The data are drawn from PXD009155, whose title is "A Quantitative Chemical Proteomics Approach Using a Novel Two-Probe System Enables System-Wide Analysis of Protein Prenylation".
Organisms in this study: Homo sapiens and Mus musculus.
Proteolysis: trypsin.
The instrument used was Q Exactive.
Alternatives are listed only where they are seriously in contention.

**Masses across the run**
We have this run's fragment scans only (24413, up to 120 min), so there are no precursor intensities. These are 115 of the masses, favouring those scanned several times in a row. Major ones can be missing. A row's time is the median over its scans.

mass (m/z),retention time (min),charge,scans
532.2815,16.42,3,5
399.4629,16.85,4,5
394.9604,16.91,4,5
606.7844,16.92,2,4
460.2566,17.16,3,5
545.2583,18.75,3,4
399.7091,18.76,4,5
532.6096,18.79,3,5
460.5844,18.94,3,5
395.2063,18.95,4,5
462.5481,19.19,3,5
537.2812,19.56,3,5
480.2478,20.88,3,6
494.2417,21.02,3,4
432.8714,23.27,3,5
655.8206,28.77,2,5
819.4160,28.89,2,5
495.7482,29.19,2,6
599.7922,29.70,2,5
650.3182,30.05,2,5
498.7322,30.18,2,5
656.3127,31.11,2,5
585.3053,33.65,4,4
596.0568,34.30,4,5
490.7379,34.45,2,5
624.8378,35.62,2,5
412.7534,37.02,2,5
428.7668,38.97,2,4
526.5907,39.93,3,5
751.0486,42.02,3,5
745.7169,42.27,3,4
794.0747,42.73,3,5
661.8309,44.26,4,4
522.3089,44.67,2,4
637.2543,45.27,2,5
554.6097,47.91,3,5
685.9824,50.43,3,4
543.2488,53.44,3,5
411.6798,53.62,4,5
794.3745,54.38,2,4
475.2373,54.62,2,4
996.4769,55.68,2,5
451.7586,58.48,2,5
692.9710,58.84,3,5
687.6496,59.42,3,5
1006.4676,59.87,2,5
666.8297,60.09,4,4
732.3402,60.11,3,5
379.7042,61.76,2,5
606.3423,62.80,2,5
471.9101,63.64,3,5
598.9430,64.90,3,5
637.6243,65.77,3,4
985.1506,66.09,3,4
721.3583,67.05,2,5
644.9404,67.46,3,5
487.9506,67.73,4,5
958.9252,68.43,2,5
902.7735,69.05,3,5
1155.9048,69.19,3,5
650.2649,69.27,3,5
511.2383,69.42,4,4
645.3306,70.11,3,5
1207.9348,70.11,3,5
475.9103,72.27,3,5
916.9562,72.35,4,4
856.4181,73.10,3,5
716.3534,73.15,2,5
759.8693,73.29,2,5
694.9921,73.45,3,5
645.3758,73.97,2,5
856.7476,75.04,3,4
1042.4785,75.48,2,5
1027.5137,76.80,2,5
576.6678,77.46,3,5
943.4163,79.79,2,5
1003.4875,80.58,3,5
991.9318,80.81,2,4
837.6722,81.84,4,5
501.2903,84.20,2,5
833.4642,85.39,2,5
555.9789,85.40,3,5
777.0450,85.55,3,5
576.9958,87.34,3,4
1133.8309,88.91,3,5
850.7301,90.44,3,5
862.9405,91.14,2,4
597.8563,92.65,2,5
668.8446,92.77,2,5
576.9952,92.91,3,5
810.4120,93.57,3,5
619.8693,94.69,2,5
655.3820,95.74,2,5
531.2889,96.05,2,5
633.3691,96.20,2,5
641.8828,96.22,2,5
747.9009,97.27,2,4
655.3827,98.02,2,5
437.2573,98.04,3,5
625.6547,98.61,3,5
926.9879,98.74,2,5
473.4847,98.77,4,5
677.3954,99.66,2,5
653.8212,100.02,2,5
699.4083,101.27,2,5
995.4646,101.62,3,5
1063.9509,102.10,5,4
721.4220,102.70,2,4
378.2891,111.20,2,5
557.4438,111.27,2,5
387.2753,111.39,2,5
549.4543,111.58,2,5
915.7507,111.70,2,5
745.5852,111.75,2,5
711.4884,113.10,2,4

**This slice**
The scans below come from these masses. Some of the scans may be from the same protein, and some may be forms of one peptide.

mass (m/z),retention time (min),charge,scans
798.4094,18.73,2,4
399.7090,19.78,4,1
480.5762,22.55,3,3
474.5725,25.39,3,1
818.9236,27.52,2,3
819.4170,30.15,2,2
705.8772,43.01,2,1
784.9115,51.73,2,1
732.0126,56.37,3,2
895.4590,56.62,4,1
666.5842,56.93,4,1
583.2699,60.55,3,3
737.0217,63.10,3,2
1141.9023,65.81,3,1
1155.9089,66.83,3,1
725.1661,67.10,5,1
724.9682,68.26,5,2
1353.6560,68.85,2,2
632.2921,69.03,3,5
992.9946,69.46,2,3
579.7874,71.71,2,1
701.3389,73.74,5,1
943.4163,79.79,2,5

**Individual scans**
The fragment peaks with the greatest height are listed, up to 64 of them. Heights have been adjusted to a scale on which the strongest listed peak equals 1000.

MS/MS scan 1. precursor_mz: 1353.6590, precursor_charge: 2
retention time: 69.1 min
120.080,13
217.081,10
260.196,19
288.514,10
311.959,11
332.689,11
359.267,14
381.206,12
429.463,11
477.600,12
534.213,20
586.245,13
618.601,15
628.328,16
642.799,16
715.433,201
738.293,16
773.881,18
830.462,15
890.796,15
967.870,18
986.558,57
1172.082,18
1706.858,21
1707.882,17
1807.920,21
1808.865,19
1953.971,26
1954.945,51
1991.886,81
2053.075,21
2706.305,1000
Sequence: FSESTTVFTGQC(cam)FIDRNGK(carb)EVLK 35% / another sequence or form 65%
Peak annotations: 120.08 immonium F, 260.20 y(2), 359.27 y(3), 534.21 b(5)-H2O, 830.46 y(7), 986.56 y(8), 1172.08 y(20)^2+, 1706.86 y(14), 1807.92 y(15), 1954.95 y(16), 2706.31 prec

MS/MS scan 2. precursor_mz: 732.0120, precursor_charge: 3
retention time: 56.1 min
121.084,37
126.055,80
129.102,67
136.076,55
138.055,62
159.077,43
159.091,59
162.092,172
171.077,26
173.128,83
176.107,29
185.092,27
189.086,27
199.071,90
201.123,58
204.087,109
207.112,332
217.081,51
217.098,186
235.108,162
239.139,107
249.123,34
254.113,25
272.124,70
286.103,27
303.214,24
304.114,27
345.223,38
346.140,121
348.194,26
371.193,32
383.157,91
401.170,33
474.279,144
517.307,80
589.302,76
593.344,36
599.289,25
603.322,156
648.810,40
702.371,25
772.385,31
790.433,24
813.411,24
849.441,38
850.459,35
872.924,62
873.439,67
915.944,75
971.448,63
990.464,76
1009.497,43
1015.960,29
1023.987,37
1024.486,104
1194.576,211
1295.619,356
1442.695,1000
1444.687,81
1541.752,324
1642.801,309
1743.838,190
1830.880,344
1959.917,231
Sequence: FSESTTVFTGQC(cam)FIDRNGK 99%
Peak annotations: 129.10 y(1)-H2O, 159.08 internal-TG, 171.08 internal-ST-H2O, 173.13 internal-TV-CO, 189.09 internal-ST, 199.07 internal-SE-H2O, 201.12 internal-TV, 207.11 a(2), 217.08 internal-SE, 217.10 b(2)-H2O, 235.11 b(2), 249.12 internal-FT, 286.10 internal-SES-H2O, 304.11 internal-SES, 346.14 b(3)-H2O, 348.19 internal-TVF, 474.28 y(4), 589.30 y(5), 849.44 y(7), 915.94 y(16)^2+, 971.45 y(17)-H2O^2+, 1009.50 y(8), 1015.96 b(18)-NH3^2+, 1023.99 y(18)^2+, 1194.58 y(10), 1295.62 y(11), 1442.70 y(12), 1541.75 y(13), 1642.80 y(14), 1743.84 y(15), 1830.88 y(16), 1959.92 y(17)

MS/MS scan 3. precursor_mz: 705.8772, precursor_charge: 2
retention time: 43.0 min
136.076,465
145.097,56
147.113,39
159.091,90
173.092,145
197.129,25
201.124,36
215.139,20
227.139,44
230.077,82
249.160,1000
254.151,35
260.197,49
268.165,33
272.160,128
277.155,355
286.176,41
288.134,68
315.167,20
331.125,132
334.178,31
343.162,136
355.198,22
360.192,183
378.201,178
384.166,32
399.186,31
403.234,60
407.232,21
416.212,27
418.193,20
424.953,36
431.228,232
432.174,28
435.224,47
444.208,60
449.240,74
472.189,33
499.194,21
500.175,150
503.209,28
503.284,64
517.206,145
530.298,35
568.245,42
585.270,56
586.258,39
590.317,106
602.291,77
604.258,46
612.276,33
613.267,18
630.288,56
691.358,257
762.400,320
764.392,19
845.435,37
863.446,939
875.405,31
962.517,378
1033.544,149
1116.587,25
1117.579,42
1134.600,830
Sequence: YITAVTATSNEIK 99%
Peak annotations: 136.08 immonium Y, 145.10 internal-TA-CO, 147.11 y(1), 173.09 internal-TA, 197.13 internal-IT-H2O, 201.12 internal-VT, 215.14 internal-IT, 249.16 a(2), 254.15 internal-TAV-H2O, 260.20 y(2), 268.17 internal-ITA-H2O, 272.16 internal-TAV, 277.16 b(2), 286.18 internal-ITA, 331.13 internal-SNE, 360.19 b(3)-H2O, 378.20 b(3), 431.23 b(4)-H2O, 432.17 internal-TSNE, 444.21 internal-SNEI, 449.24 b(4), 503.28 y(4), 530.30 b(5)-H2O, 590.32 y(5), 691.36 y(6), 762.40 y(7), 845.44 y(8)-H2O, 863.45 y(8), 962.52 y(9), 1033.54 y(10), 1116.59 y(11)-H2O, 1117.58 y(11)-NH3, 1134.60 y(11)

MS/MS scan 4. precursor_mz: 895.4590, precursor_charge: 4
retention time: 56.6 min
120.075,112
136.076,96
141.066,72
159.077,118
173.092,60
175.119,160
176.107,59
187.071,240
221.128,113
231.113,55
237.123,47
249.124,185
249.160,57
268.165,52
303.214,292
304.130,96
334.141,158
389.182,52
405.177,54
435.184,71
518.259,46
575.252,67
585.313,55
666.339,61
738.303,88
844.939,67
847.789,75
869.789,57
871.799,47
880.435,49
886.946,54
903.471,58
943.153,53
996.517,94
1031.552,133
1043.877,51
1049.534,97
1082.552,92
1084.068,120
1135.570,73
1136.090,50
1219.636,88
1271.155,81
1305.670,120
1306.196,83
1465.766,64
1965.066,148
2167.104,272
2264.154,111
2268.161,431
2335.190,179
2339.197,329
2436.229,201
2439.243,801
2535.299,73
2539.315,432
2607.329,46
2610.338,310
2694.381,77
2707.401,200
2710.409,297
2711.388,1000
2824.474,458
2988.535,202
Sequence: GEFTGTYITAVTATSNEIKESPLHGTQNTINKR 90%
Peak annotations: 136.08 immonium Y, 159.08 a(2), 175.12 y(1), 187.07 b(2), 303.21 y(2), 334.14 b(3), 435.18 b(4), 575.25 b(6)-H2O, 738.30 b(7)-H2O, 1031.55 y(9), 1082.55 y(30)^3+, 1135.57 b(32)^3+, 1465.77 y(13), 1965.07 y(17), 2439.24 y(22), 2710.41 y(25)

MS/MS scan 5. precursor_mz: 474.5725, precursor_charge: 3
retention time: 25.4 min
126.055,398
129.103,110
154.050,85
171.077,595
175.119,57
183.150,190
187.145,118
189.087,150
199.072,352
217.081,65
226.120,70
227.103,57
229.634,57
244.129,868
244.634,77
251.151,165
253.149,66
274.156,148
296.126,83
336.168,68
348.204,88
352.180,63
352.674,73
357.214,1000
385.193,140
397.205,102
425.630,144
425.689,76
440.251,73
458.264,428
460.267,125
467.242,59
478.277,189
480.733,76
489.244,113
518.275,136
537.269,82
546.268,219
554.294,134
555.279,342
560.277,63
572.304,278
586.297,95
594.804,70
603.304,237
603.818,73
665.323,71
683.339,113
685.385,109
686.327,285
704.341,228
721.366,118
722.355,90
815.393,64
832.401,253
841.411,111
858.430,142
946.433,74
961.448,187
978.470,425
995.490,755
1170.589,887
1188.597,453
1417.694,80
Sequence: ESPLHGTQNTIN(-nh3)K 75% / another sequence or form 25%
Peak annotations: 129.10 y(1)-H2O, 189.09 a(2), 199.07 b(2)-H2O, 217.08 b(2), 226.12 y(2)-H2O, 227.10 y(2)-NH3, 229.63 y(4)^2+, 244.13 y(2), 251.15 internal-LH, 296.13 b(3)-H2O, 348.20 internal-PLH, 352.67 b(7)-H2O^2+, 357.21 y(3), 440.25 y(4)-H2O, 458.26 y(4), 489.24 y(9)-H2O^2+, 546.27 b(5)-H2O, 554.29 y(5)-H2O, 555.28 y(5)-NH3, 572.30 y(5), 594.80 y(11)-NH3^2+, 683.34 y(6)-NH3, 704.34 b(7)-H2O, 832.40 b(8)-H2O, 841.41 y(8)-NH3, 858.43 y(8), 946.43 b(9)-H2O, 978.47 y(9)-NH3, 995.49 y(9), 1188.60 y(11)-NH3

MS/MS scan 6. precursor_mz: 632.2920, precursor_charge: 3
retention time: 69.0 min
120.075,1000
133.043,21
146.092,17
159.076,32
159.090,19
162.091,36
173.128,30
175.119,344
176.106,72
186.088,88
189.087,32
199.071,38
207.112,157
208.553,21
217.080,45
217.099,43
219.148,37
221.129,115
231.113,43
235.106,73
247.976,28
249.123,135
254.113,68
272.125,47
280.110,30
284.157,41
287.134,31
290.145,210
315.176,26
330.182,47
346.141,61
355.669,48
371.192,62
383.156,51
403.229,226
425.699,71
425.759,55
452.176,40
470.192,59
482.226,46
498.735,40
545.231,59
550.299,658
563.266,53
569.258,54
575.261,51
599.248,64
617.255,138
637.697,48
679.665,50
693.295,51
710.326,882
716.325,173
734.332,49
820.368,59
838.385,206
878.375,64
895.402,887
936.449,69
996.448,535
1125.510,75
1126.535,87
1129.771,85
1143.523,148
Compared with scan 2, the neutral mass is about 299.16 Da lighter. Shared peaks include scan 2's b(2). Moved by the same mass: that scan's y(4) to 175.12 (y(1) here), y(5) to 290.15 (y(2) here), y(8) to 710.33 (y(5) here), y(10) to 895.40 (y(7) here), y(11) to 996.45 (y(8) here).
Sequence: FSESTTVFTGQC(cam)FIDR 99%
Peak annotations: 133.04 immonium C(cam), 159.08 internal-TG, 175.12 y(1), 186.09 internal-GQ, 189.09 internal-ST, 199.07 internal-SE-H2O, 207.11 a(2), 217.08 internal-SE, 217.10 b(2)-H2O, 221.13 internal-FT-CO, 231.11 internal-FT-H2O, 235.11 b(2), 249.12 internal-FT, 287.13 internal-TGQ, 290.15 y(2), 346.14 b(3)-H2O, 355.67 y(5)^2+, 403.23 y(3), 498.74 y(8)^2+, 550.30 y(4), 563.27 y(9)-H2O^2+, 693.30 y(5)-NH3, 710.33 y(5), 734.33 b(7)-H2O, 820.37 y(6)-H2O, 838.39 y(6), 878.38 y(7)-NH3, 895.40 y(7), 996.45 y(8), 1125.51 y(9)-H2O, 1143.52 y(9)

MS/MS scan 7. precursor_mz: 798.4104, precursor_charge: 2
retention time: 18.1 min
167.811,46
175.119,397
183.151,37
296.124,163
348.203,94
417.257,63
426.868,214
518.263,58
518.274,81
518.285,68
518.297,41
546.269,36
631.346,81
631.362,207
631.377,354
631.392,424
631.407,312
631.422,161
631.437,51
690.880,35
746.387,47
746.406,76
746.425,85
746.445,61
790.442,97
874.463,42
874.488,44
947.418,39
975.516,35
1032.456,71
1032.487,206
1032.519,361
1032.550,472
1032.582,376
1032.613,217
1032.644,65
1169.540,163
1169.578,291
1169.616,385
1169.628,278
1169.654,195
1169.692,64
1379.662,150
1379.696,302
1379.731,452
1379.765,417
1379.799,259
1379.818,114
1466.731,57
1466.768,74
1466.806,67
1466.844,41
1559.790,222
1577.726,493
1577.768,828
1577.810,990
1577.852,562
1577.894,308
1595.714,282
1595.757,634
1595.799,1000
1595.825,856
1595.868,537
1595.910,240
Sequence: ESPLHGTQN(deam)TINKR 98%
Peak annotations: 175.12 y(1), 296.12 b(3)-H2O, 417.26 y(3), 546.27 b(5)-H2O, 631.39 y(5), 746.41 y(6), 874.46 y(7), 947.42 b(9)-H2O, 975.52 y(8), 1032.55 y(9), 1169.62 y(10), 1379.73 y(12), 1466.77 y(13)

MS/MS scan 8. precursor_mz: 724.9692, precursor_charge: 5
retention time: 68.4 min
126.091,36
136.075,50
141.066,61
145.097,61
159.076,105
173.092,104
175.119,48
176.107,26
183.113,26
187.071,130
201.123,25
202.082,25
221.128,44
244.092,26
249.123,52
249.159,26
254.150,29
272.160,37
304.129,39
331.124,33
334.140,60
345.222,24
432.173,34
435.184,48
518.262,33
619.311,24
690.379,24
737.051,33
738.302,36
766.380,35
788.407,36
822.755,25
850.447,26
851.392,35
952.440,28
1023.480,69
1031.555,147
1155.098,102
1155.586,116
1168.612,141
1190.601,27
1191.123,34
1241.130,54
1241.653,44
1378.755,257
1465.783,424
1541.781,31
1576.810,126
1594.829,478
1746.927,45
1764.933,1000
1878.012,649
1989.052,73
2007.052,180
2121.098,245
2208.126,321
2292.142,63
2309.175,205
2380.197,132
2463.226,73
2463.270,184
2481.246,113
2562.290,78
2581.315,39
Against scan 4, the neutral mass is about 42.00 Da heavier. The peaks in common include that scan's b(2), b(3), b(4), y(1), y(9) and y(13). Moved by the same mass: scan 4's y(17) to 2007.05, y(22) to 2481.25.
Sequence: GEFTGTYITAVTATSNEIK(ac)ESPLHGTQNTINKR 85% / another sequence or form 15%
Peak annotations: 126.09 immonium K(ac)-NH3, 136.08 immonium Y, 145.10 internal-TA-CO, 159.08 a(2), 173.09 internal-TA, 175.12 y(1), 183.11 internal-VT-H2O, 187.07 b(2), 201.12 internal-VT, 202.08 internal-SN, 221.13 internal-FT-CO, 244.09 internal-NE, 249.12 internal-FT, 254.15 internal-TAV-H2O, 272.16 internal-TAV, 331.12 internal-SNE, 334.14 b(3), 432.17 internal-TSNE, 435.18 b(4), 738.30 b(7)-H2O, 851.39 b(8)-H2O, 952.44 b(9)-H2O, 1023.48 b(10)-H2O, 1031.56 y(9), 1155.10 y(20)^2+, 1168.61 y(10), 1190.60 y(21)^2+, 1241.13 y(22)^2+, 1378.76 y(12), 1465.78 y(13), 1576.81 y(14)-H2O, 1594.83 y(14), 1746.93 y(15)-H2O, 1764.93 y(15), 1878.01 y(16), 1989.05 y(17)-H2O, 2007.05 y(17), 2121.10 y(18), 2208.13 y(19), 2292.14 y(20)-NH3, 2309.18 y(20), 2380.20 y(21), 2463.27 y(22)-H2O, 2481.25 y(22), 2562.29 y(23)-H2O

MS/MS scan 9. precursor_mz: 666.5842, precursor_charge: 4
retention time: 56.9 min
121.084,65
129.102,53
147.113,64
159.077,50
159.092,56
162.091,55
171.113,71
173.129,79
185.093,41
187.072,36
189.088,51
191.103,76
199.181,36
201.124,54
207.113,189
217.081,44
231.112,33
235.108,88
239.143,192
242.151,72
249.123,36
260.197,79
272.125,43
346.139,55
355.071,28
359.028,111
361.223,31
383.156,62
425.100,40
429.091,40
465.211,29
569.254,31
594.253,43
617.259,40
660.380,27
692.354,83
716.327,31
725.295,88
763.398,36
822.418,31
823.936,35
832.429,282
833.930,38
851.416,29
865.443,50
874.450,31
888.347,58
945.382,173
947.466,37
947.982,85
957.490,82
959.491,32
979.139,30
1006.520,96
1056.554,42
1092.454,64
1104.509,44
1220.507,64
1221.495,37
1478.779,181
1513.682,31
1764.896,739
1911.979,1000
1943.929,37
Relative to scan 2, this peptide measures about 469.29 Da heavier. The peaks in common include that scan's b(2). Moved by the same mass: that scan's y(8) to 1478.78 (y(12) here), y(11) to 1764.90 (y(15) here), y(12) to 1911.98 (y(16) here).
Sequence: FSESTTVFTGQC(cam)FIDRNGKEVLK 90%
Peak annotations: 129.10 y(1)-H2O, 147.11 y(1), 159.08 internal-TG, 173.13 internal-TV-CO, 189.09 internal-ST, 201.12 internal-TV, 207.11 a(2), 217.08 internal-SE, 231.11 internal-FT-H2O, 235.11 b(2), 249.12 internal-FT, 260.20 y(2), 346.14 b(3)-H2O, 832.43 y(14)^2+, 874.45 y(15)-NH3^2+, 947.98 y(16)-NH3^2+, 1056.55 y(18)^2+, 1478.78 y(12), 1764.90 y(15), 1911.98 y(16)

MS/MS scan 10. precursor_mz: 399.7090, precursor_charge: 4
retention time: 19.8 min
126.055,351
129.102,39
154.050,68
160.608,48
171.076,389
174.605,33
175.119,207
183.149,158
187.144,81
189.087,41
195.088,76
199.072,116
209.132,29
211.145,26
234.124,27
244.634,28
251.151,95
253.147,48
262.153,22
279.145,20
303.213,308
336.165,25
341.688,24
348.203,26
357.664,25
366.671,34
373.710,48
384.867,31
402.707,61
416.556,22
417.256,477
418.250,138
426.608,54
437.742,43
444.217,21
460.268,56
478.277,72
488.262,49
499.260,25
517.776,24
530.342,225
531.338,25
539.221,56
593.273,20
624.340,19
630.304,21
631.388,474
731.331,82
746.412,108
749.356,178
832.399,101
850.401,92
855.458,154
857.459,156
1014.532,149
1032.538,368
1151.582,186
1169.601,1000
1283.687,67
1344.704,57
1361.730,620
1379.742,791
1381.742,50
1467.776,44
The same neutral mass as scan 7, at another charge, but 2 min later. Recurring here: scan 7's y(1), y(3), y(5), y(6), y(9), y(10) and y(12).
Sequence: ESPLHGTQN(deam)TINKR 99%
Peak annotations: 175.12 y(1), 183.15 internal-PL-CO, 189.09 a(2), 195.09 internal-HG, 199.07 b(2)-H2O, 209.13 y(3)^2+, 211.15 internal-PL, 251.15 internal-LH, 303.21 y(2), 348.20 internal-PLH, 373.71 y(6)^2+, 417.26 y(3), 437.74 y(7)^2+, 488.26 y(8)^2+, 530.34 y(4), 631.39 y(5), 746.41 y(6), 832.40 b(8)-H2O, 850.40 b(8), 857.46 y(7)-NH3, 1014.53 y(9)-H2O, 1032.54 y(9), 1151.58 y(10)-H2O, 1169.60 y(10), 1361.73 y(12)-H2O, 1379.74 y(12)

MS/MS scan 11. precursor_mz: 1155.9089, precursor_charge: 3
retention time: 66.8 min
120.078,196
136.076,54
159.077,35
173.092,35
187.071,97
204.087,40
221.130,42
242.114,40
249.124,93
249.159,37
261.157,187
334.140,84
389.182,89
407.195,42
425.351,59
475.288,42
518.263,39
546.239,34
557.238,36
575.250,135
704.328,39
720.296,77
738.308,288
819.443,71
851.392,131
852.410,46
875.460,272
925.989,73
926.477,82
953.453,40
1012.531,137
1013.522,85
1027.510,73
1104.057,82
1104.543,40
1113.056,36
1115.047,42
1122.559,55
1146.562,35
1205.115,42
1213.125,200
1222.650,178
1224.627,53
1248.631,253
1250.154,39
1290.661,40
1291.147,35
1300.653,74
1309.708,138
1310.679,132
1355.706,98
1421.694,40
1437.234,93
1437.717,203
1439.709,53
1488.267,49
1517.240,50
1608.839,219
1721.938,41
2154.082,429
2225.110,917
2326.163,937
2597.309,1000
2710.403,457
Compared with scan 4, the neutral mass is about 113.10 Da lighter. Recurring here: that scan's b(2) and b(3). Shifted by that mass: scan 4's y(22) to 2326.16 (y(21) here), y(25) to 2597.31 (y(24) here).
Sequence: GEFTGTYITAVTATSNEIK(carb)ESPLHGTQNTINK 90%
Peak annotations: 120.08 immonium F, 136.08 immonium Y, 159.08 a(2), 173.09 internal-TA, 187.07 b(2), 221.13 internal-FT-CO, 249.12 internal-FT, 261.16 y(2), 334.14 b(3), 407.20 internal-FTGT, 475.29 y(4), 575.25 b(6)-H2O, 738.31 b(7)-H2O, 851.39 b(8)-H2O, 875.46 y(8), 926.48 y(16)^2+, 1012.53 y(9), 1104.06 y(20)-H2O^2+, 1104.54 y(20)-NH3^2+, 1113.06 y(20)^2+, 1122.56 b(21)^2+, 1213.13 y(22)^2+, 1222.65 y(11), 1248.63 y(23)^2+, 1290.66 y(24)-NH3^2+, 1309.71 y(12), 1355.71 y(25)^2+, 1421.69 y(13)-NH3, 1437.23 y(26)^2+, 2154.08 y(19), 2225.11 y(20), 2326.16 y(21), 2597.31 y(24), 2710.40 y(25)

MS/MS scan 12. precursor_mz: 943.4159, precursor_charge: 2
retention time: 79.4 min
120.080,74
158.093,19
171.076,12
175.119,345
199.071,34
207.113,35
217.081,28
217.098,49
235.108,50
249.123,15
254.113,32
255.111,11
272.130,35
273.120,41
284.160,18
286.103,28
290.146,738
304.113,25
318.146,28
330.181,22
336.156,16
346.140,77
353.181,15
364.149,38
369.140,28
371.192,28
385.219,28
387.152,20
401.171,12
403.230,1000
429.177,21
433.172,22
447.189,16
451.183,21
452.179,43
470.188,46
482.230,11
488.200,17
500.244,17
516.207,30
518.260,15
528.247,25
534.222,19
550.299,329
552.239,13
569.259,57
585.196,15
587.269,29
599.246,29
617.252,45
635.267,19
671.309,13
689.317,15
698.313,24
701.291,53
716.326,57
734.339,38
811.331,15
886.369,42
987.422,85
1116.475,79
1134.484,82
Relative to scan 6, this peptide measures about 9.04 Da lighter. Shared peaks include that scan's b(2), y(1), y(2), y(3) and y(4). Shifted by that mass: that scan's y(5) to 701.29, y(7) to 886.37, y(8) to 987.42, y(9) to 1134.48.
Sequence: FSESTTVFTGQC(triox)FIDR 90%
Peak annotations: 120.08 immonium F, 158.09 y(1)-NH3, 175.12 y(1), 199.07 internal-SE-H2O, 207.11 a(2), 217.08 internal-SE, 217.10 b(2)-H2O, 235.11 b(2), 249.12 internal-FT, 273.12 y(2)-NH3, 286.10 internal-SES-H2O, 290.15 y(2), 304.11 internal-SES, 336.16 a(3), 346.14 b(3)-H2O, 364.15 b(3), 385.22 y(3)-H2O, 403.23 y(3), 433.17 b(4)-H2O, 451.18 b(4), 534.22 b(5)-H2O, 550.30 y(4), 635.27 b(6)-H2O, 701.29 y(5), 734.34 b(7)-H2O, 886.37 y(7), 987.42 y(8), 1116.48 y(9)-H2O, 1134.48 y(9)

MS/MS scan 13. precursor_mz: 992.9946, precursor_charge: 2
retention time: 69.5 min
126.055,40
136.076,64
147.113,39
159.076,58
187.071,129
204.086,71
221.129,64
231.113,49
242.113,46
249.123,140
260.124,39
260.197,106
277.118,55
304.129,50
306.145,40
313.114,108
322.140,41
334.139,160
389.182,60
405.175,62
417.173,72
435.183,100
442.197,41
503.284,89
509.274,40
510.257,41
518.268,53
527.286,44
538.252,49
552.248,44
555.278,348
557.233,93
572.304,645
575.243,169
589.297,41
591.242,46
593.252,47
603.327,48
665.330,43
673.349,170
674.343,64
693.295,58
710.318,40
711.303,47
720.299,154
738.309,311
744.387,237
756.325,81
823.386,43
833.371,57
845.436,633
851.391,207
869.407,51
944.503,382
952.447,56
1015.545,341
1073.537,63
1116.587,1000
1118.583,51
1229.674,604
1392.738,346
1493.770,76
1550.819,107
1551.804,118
Relative to scan 3, this peptide measures about 574.23 Da heavier. The peaks in common include that scan's y(1), y(2) and y(4).
Sequence: GEFTGTYITAVTATS(-h2o)NEIK 85% / another sequence or form 15%
Peak annotations: 136.08 immonium Y, 147.11 y(1), 159.08 a(2), 187.07 b(2), 221.13 internal-FT-CO, 231.11 internal-FT-H2O, 242.11 internal-ATS(-h2o), 249.12 internal-FT, 260.12 internal-TGT, 260.20 y(2), 277.12 internal-EF, 304.13 internal-GTY-H2O, 306.15 a(3), 313.11 internal-S(-h2o)NE, 322.14 internal-GTY, 334.14 b(3), 417.17 b(4)-H2O, 435.18 b(4), 503.28 y(4), 555.28 y(5)-NH3, 572.30 y(5), 575.24 b(6)-H2O, 593.25 b(6), 673.35 y(6), 738.31 b(7)-H2O, 744.39 y(7), 756.33 b(7), 845.44 y(8), 851.39 b(8)-H2O, 869.41 b(8), 944.50 y(9), 952.45 b(9)-H2O, 1015.55 y(10), 1116.59 y(11), 1229.67 y(12), 1392.74 y(13), 1493.77 y(14), 1550.82 y(15)

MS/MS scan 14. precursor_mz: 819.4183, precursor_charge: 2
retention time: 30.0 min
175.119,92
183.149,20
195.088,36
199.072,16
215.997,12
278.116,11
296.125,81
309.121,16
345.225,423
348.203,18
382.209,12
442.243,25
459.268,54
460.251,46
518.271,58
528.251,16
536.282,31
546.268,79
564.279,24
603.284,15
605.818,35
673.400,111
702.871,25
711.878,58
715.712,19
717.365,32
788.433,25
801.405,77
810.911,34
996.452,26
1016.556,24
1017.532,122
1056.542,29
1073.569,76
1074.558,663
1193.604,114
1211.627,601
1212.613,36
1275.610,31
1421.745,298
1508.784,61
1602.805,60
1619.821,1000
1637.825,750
Against scan 10, the neutral mass is about 42.02 Da heavier. The peaks in common include scan 10's y(1). Shifted by that mass: that scan's y(6) to 788.43, y(9) to 1074.56, y(10) to 1211.63, y(12) to 1421.75.
Sequence: ESPLHGTQNTINK(carb)R 85% / another sequence or form 15%
Peak annotations: 175.12 y(1), 195.09 internal-HG, 199.07 b(2)-H2O, 296.13 b(3)-H2O, 348.20 internal-PLH, 460.25 y(3), 536.28 a(5), 546.27 b(5)-H2O, 564.28 b(5), 603.28 b(6)-H2O, 702.87 y(12)-NH3^2+, 788.43 y(6), 810.91 prec-NH3^2+, 1017.53 y(8), 1056.54 y(9)-H2O, 1074.56 y(9), 1193.60 y(10)-H2O, 1211.63 y(10), 1275.61 b(12)-NH3, 1421.75 y(12), 1508.78 y(13), 1637.83 prec

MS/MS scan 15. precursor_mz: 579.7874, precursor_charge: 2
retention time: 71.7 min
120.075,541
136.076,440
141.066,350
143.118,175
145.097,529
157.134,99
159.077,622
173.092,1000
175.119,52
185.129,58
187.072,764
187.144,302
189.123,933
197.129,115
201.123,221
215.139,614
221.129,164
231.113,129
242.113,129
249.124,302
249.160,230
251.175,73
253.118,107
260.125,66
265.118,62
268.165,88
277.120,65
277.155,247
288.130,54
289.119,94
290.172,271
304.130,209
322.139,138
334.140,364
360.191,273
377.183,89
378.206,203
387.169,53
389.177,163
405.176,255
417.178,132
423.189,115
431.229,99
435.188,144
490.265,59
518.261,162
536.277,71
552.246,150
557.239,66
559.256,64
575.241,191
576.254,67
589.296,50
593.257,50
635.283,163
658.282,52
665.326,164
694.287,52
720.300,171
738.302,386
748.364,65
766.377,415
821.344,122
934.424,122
Relative to scan 4, this peptide measures about 2420.25 Da lighter. The peaks in common include that scan's b(2), b(3) and b(4).
Sequence: GEFTGTYITAV 99%
Peak annotations: 136.08 immonium Y, 159.08 a(2), 187.07 b(2), 189.12 y(2), 242.11 internal-TGT-H2O, 260.13 internal-TGT, 290.17 y(3), 304.13 internal-GTY-H2O, 322.14 internal-GTY, 334.14 b(3), 360.19 internal-TYI-H2O, 378.21 internal-TYI, 417.18 b(4)-H2O, 423.19 internal-TGTY, 435.19 b(4), 575.24 b(6)-H2O, 593.26 b(6)

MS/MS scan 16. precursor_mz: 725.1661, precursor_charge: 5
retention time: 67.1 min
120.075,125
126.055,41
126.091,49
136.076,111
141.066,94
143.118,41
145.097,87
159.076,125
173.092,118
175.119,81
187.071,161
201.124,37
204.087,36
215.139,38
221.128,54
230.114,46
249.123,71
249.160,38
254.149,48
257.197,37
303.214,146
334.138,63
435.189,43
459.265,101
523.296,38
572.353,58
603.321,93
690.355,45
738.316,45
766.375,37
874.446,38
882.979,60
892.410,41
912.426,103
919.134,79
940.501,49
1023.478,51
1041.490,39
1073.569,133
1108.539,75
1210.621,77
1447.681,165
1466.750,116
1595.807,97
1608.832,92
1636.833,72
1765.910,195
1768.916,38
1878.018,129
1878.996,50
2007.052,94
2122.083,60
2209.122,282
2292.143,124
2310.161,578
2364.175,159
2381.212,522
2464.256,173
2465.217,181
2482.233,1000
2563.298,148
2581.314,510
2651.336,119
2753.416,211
Sequence: unknown

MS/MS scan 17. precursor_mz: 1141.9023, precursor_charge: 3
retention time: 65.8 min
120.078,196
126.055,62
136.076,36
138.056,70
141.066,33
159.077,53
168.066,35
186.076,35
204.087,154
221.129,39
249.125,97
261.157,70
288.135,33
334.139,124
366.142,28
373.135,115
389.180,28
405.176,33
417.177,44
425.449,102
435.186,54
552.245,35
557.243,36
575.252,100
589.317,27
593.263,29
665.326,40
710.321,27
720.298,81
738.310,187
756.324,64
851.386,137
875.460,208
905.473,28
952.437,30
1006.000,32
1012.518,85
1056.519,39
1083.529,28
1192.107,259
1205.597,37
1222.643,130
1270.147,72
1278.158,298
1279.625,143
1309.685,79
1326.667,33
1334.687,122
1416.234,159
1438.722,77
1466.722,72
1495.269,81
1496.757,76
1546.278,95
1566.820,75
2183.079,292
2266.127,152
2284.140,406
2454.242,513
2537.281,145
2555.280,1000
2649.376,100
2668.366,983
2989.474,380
Relative to scan 11, this peptide measures about 42.02 Da lighter. The peaks in common include that scan's b(3), y(2), y(8), y(9), y(11) and y(12). Moved by the same mass, divided by the ion's charge: scan 11's y(20) to 2183.08, y(21) to 2284.14, y(22)^2+ to 1192.11, y(24) to 2555.28, y(25) to 2668.37.
Sequence: GEFTGTYITAVTATSN(deam)EIKESPLHGTQNTINK 80% / another sequence or form 20%
Peak annotations: 120.08 immonium F, 136.08 immonium Y, 159.08 a(2), 221.13 internal-FT-CO, 249.13 internal-FT, 261.16 y(2), 334.14 b(3), 417.18 b(4)-H2O, 435.19 b(4), 575.25 b(6)-H2O, 593.26 b(6), 738.31 b(7)-H2O, 756.32 b(7), 851.39 b(8)-H2O, 875.46 y(8), 952.44 b(9)-H2O, 1006.00 y(18)^2+, 1012.52 y(9), 1056.52 y(19)^2+, 1083.53 y(20)-NH3^2+, 1192.11 y(22)^2+, 1222.64 y(11), 1278.16 y(24)^2+, 1309.69 y(12), 1334.69 y(25)^2+, 1416.23 y(26)^2+, 1438.72 y(13), 1466.72 y(27)^2+, 1495.27 y(28)^2+, 1566.82 y(14), 2183.08 y(20), 2266.13 y(21)-H2O, 2284.14 y(21), 2454.24 y(23), 2537.28 y(24)-H2O, 2555.28 y(24), 2668.37 y(25), 2989.47 y(28)

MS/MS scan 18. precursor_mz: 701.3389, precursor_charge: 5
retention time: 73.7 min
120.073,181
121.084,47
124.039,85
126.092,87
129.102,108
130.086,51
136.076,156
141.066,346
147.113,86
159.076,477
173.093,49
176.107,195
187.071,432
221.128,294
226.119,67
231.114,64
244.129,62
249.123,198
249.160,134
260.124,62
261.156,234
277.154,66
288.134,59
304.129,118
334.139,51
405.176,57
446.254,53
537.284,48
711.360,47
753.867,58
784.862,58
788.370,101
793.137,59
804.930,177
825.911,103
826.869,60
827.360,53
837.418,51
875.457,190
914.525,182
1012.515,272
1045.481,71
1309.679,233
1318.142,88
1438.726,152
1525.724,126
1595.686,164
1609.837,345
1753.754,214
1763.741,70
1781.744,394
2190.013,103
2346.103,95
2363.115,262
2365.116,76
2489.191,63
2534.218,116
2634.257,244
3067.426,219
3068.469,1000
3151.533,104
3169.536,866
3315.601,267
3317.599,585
Sequence: GEFTGTY(ph)ITAVTATSNEIKESPLHGTQNTINK 30% / GEFTGT(ph)YITAVTATSNEIKESPLHGTQNTINK 15% / GEFTGTYITAVTATS(ph)NEIKESPLHGTQNTINK 15% / GEFT(ph)GTYITAVTATSNEIKESPLHGTQNTINK 10% / another sequence or form 30%
Peak annotations under the best match: 129.10 y(1)-H2O, 130.09 y(1)-NH3, 136.08 immonium Y, 147.11 y(1), 159.08 a(2), 173.09 internal-TA, 187.07 b(2), 221.13 internal-FT-CO, 231.11 internal-FT-H2O, 244.13 y(2)-NH3, 249.12 internal-FT, 260.12 internal-TGT, 261.16 y(2), 334.14 b(3), 711.36 y(13)-NH3^2+, 875.46 y(8), 1012.52 y(9), 1309.68 y(12), 1438.73 y(13), 3068.47 y(28), 3151.53 y(29)-H2O, 3169.54 y(29)

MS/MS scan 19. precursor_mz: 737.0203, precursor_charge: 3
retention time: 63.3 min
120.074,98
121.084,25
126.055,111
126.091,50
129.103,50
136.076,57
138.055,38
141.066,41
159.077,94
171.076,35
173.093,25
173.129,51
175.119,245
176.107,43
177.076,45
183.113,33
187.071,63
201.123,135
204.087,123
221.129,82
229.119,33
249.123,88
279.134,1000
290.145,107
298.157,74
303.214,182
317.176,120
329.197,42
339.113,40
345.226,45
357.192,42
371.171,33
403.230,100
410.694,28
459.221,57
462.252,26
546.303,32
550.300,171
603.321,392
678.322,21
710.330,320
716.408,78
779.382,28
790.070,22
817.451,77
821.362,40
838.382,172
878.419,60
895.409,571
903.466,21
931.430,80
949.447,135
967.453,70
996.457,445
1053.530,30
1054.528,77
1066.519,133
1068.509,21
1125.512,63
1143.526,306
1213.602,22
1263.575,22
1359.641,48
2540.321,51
Relative to scan 6, this peptide measures about 314.18 Da heavier. The peaks in common include scan 6's y(2), y(3), y(4), y(5), y(6), y(7), y(8) and y(9).
Sequence: WKFSESTTVFTGQC(cam)FIDR 99%
Peak annotations: 141.07 internal-TG-H2O, 159.08 internal-TG, 173.13 internal-TV-CO, 175.12 y(1), 183.11 internal-TV-H2O, 201.12 internal-TV, 221.13 internal-FT-CO, 229.12 internal-ID, 249.12 internal-FT, 290.15 y(2), 298.16 b(2)-NH3, 403.23 y(3), 410.69 y(6)-H2O^2+, 462.25 b(3), 550.30 y(4), 678.32 b(5), 710.33 y(5), 821.36 y(6)-NH3, 838.38 y(6), 895.41 y(7), 949.45 b(8)-H2O, 967.45 b(8), 996.46 y(8), 1066.52 b(9), 1125.51 y(9)-H2O, 1143.53 y(9), 1213.60 b(10)

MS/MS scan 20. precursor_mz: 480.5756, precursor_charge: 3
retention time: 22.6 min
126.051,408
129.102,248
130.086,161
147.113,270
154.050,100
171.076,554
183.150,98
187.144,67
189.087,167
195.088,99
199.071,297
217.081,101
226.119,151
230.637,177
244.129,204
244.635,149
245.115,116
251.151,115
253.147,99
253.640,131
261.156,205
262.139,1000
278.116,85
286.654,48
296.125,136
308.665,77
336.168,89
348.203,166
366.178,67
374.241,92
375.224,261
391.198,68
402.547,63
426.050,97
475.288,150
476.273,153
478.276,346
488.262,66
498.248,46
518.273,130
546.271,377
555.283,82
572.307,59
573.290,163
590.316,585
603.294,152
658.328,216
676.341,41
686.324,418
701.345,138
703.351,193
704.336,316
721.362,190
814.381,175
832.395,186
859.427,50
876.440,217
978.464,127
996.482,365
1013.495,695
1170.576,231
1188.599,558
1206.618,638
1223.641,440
Against scan 7, the neutral mass is about 156.10 Da lighter. Shifted by that mass: scan 7's y(6) to 590.32 (y(5) here), y(9) to 876.44 (y(8) here), y(10) to 1013.50 (y(9) here), y(12) to 1223.64 (y(11) here).
Sequence: ESPLHGTQNTIN(deam)K 95%
Peak annotations: 129.10 y(1)-H2O, 130.09 y(1)-NH3, 147.11 y(1), 189.09 a(2), 195.09 internal-HG, 199.07 b(2)-H2O, 217.08 b(2), 244.13 y(2)-H2O, 245.12 y(2)-NH3, 251.15 internal-LH, 262.14 y(2), 286.65 y(5)-H2O^2+, 296.13 b(3)-H2O, 348.20 internal-PLH, 375.22 y(3), 476.27 y(4), 498.25 y(9)-H2O^2+, 546.27 b(5)-H2O, 555.28 y(10)-NH3^2+, 572.31 y(5)-H2O, 573.29 y(5)-NH3, 590.32 y(5), 603.29 b(6)-H2O, 701.35 y(6)-NH3, 704.34 b(7)-H2O, 832.40 b(8)-H2O, 876.44 y(8), 996.48 y(9)-NH3, 1013.50 y(9), 1206.62 y(11)-NH3, 1223.64 y(11)

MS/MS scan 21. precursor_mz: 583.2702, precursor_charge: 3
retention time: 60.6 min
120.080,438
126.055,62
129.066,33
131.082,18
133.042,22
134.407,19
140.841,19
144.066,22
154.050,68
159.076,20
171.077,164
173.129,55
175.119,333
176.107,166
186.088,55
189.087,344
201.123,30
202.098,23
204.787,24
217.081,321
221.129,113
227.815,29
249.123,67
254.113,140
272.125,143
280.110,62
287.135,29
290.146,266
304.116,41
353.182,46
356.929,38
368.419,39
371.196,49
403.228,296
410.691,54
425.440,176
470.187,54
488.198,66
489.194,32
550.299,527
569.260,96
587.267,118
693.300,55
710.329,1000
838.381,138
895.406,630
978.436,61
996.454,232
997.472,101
Compared with scan 6, this peptide measures about 147.07 Da lighter. The peaks in common include scan 6's y(1), y(2), y(3), y(4), y(5), y(6), y(7) and y(8).
Sequence: SESTTVFTGQC(cam)FIDR 99%
Peak annotations: 120.08 immonium F, 131.08 internal-TG-CO, 133.04 immonium C(cam), 159.08 internal-TG, 173.13 internal-TV-CO, 175.12 y(1), 186.09 internal-GQ, 189.09 a(2), 201.12 internal-TV, 217.08 b(2), 221.13 internal-FT-CO, 249.12 internal-FT, 287.14 internal-TGQ, 290.15 y(2), 304.12 b(3), 403.23 y(3), 410.69 y(6)-H2O^2+, 488.20 b(5)-H2O, 550.30 y(4), 587.27 b(6)-H2O, 693.30 y(5)-NH3, 710.33 y(5), 838.38 y(6), 895.41 y(7), 978.44 y(8)-H2O, 996.45 y(8)

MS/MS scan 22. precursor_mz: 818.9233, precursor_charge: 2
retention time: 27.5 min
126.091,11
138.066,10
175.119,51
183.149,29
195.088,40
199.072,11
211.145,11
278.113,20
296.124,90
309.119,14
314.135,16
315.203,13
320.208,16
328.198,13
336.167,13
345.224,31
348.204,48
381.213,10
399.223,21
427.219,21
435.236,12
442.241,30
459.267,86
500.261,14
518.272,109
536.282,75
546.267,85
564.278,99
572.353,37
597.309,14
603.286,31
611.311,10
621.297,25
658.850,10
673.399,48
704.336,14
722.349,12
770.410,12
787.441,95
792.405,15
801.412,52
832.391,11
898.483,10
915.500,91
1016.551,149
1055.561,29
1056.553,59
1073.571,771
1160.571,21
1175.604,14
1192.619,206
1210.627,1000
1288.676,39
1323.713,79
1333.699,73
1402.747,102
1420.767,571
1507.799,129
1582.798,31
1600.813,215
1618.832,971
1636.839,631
Relative to scan 14, this peptide measures about 0.99 Da lighter. Shared peaks include that scan's b(5) and y(1). Shifted by that mass: scan 14's y(3) to 459.27, y(6) to 787.44, y(8) to 1016.55, y(9) to 1073.57, y(10) to 1210.63.
Sequence: ESPLHGTQNTINK(ac)R 90%
Peak annotations: 126.09 immonium K(ac)-NH3, 175.12 y(1), 183.15 internal-PL-CO, 195.09 internal-HG, 199.07 b(2)-H2O, 211.15 internal-PL, 296.12 b(3)-H2O, 314.14 b(3), 328.20 y(2)-NH3, 345.22 y(2), 348.20 internal-PLH, 399.22 a(4), 427.22 b(4), 435.24 internal-SPLH, 442.24 y(3)-NH3, 459.27 y(3), 500.26 y(8)-NH3^2+, 536.28 a(5), 546.27 b(5)-H2O, 564.28 b(5), 572.35 y(4), 597.31 y(10)-NH3^2+, 603.29 b(6)-H2O, 621.30 b(6), 673.40 y(5), 704.34 b(7)-H2O, 722.35 b(7), 770.41 y(6)-NH3, 787.44 y(6), 832.39 b(8)-H2O, 898.48 y(7)-NH3, 915.50 y(7), 1016.55 y(8), 1055.56 y(9)-H2O, 1056.55 y(9)-NH3, 1073.57 y(9), 1160.57 b(11)-H2O, 1192.62 y(10)-H2O, 1210.63 y(10), 1323.71 y(11), 1402.75 y(12)-H2O, 1420.77 y(12), 1507.80 y(13), 1636.84 prec

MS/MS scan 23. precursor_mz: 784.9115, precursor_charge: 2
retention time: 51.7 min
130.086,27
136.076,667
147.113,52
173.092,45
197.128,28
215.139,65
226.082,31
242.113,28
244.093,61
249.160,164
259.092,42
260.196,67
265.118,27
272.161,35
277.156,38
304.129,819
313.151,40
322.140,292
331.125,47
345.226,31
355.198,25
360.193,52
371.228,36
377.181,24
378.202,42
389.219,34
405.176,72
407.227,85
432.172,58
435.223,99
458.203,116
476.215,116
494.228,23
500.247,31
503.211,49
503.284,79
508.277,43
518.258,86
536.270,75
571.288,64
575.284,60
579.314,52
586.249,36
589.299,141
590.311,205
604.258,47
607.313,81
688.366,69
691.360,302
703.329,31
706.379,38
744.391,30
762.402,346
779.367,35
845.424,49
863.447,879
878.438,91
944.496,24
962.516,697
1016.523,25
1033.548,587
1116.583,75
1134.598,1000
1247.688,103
Against scan 3, this peptide measures about 158.07 Da heavier. Recurring here: scan 3's y(4), y(5), y(6), y(7), y(8), y(9), y(10) and y(11). Shifted by that mass: that scan's b(2) to 435.22 (b(4) here), b(3) to 536.27 (b(5) here), b(4) to 607.31 (b(6) here).
Sequence: GTYITAVTATSNEIK 99%
Peak annotations: 130.09 y(1)-NH3, 136.08 immonium Y, 147.11 y(1), 173.09 internal-TA, 197.13 internal-IT-H2O, 215.14 internal-IT, 226.08 internal-NE-H2O, 244.09 internal-NE, 249.16 internal-YI-CO, 260.20 y(2), 265.12 internal-TY, 272.16 internal-TAV, 277.16 internal-YI, 304.13 b(3)-H2O, 322.14 b(3), 331.13 internal-SNE, 360.19 internal-TYI-H2O, 371.23 y(3)-H2O, 378.20 internal-TYI, 407.23 a(4), 432.17 internal-TSNE, 435.22 b(4), 503.28 y(4), 508.28 y(10)-H2O^2+, 518.26 b(5)-H2O, 536.27 b(5), 579.31 a(6), 589.30 b(6)-H2O, 590.31 y(5), 607.31 b(6), 688.37 b(7)-H2O, 691.36 y(6), 706.38 b(7), 744.39 y(7)-H2O, 762.40 y(7), 845.42 y(8)-H2O, 863.45 y(8), 944.50 y(9)-H2O, 962.52 y(9), 1016.52 y(10)-NH3, 1033.55 y(10), 1116.58 y(11)-H2O, 1134.60 y(11), 1247.69 y(12)

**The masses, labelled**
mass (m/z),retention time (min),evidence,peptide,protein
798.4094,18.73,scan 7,ESPLHGTQN(deam)TINKR,"AVD of Gallus gallus, a contaminant"
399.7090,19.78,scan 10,ESPLHGTQN(deam)TINKR,"AVD of Gallus gallus, a contaminant"
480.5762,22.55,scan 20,ESPLHGTQNTIN(deam)K,"AVD of Gallus gallus, a contaminant"
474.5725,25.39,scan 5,ESPLHGTQNTIN(-nh3)K (uncertain),"AVD of Gallus gallus, a contaminant, if the peptide is right"
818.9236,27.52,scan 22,ESPLHGTQNTINK(ac)R,"AVD of Gallus gallus, a contaminant"
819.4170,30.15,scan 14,ESPLHGTQNTINK(carb)R,"AVD of Gallus gallus, a contaminant"
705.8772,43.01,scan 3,YITAVTATSNEIK,"AVD of Gallus gallus, a contaminant"
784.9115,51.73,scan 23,GTYITAVTATSNEIK,"AVD of Gallus gallus, a contaminant"
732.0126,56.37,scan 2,FSESTTVFTGQC(cam)FIDRNGK,"AVD of Gallus gallus, a contaminant"
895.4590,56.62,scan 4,GEFTGTYITAVTATSNEIKESPLHGTQNTINKR,"AVD of Gallus gallus, a contaminant"
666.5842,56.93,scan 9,FSESTTVFTGQC(cam)FIDRNGKEVLK,"AVD of Gallus gallus, a contaminant"
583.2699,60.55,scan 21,SESTTVFTGQC(cam)FIDR,"AVD of Gallus gallus, a contaminant"
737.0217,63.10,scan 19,WKFSESTTVFTGQC(cam)FIDR,"AVD of Gallus gallus, a contaminant"
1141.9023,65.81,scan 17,GEFTGTYITAVTATSN(deam)EIKESPLHGTQNTINK (uncertain),"AVD of Gallus gallus, a contaminant, if the peptide is right"
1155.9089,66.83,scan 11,GEFTGTYITAVTATSNEIK(carb)ESPLHGTQNTINK,"AVD of Gallus gallus, a contaminant"
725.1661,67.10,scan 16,no label,-
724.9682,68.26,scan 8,GEFTGTYITAVTATSNEIK(ac)ESPLHGTQNTINKR,"AVD of Gallus gallus, a contaminant"
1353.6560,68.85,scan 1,FSESTTVFTGQC(cam)FIDRNGK(carb)EVLK (only a guess),"AVD of Gallus gallus, a contaminant, if the peptide is right"
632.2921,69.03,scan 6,FSESTTVFTGQC(cam)FIDR,"AVD of Gallus gallus, a contaminant"
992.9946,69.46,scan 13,GEFTGTYITAVTATS(-h2o)NEIK,"AVD of Gallus gallus, a contaminant"
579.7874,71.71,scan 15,GEFTGTYITAV,"AVD of Gallus gallus, a contaminant"
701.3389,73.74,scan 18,GEFTGTY(ph)ITAVTATSNEIKESPLHGTQNTINK (only a guess),"AVD of Gallus gallus, a contaminant, if the peptide is right"
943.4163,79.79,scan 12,FSESTTVFTGQC(triox)FIDR,"AVD of Gallus gallus, a contaminant"

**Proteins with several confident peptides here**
- Scans 2, 3, 4, 6, 7, 8, 9, 10, 11, 12, 13, 14, 15, 19, 20, 21, 22 and 23: 13 peptides of Avidin (AVD, P02701, Gallus gallus), a common contaminant. These scans cover residues 51-83 and 94-118 of its 152 residues. Scans 1, 5, 17 and 18 may belong here too.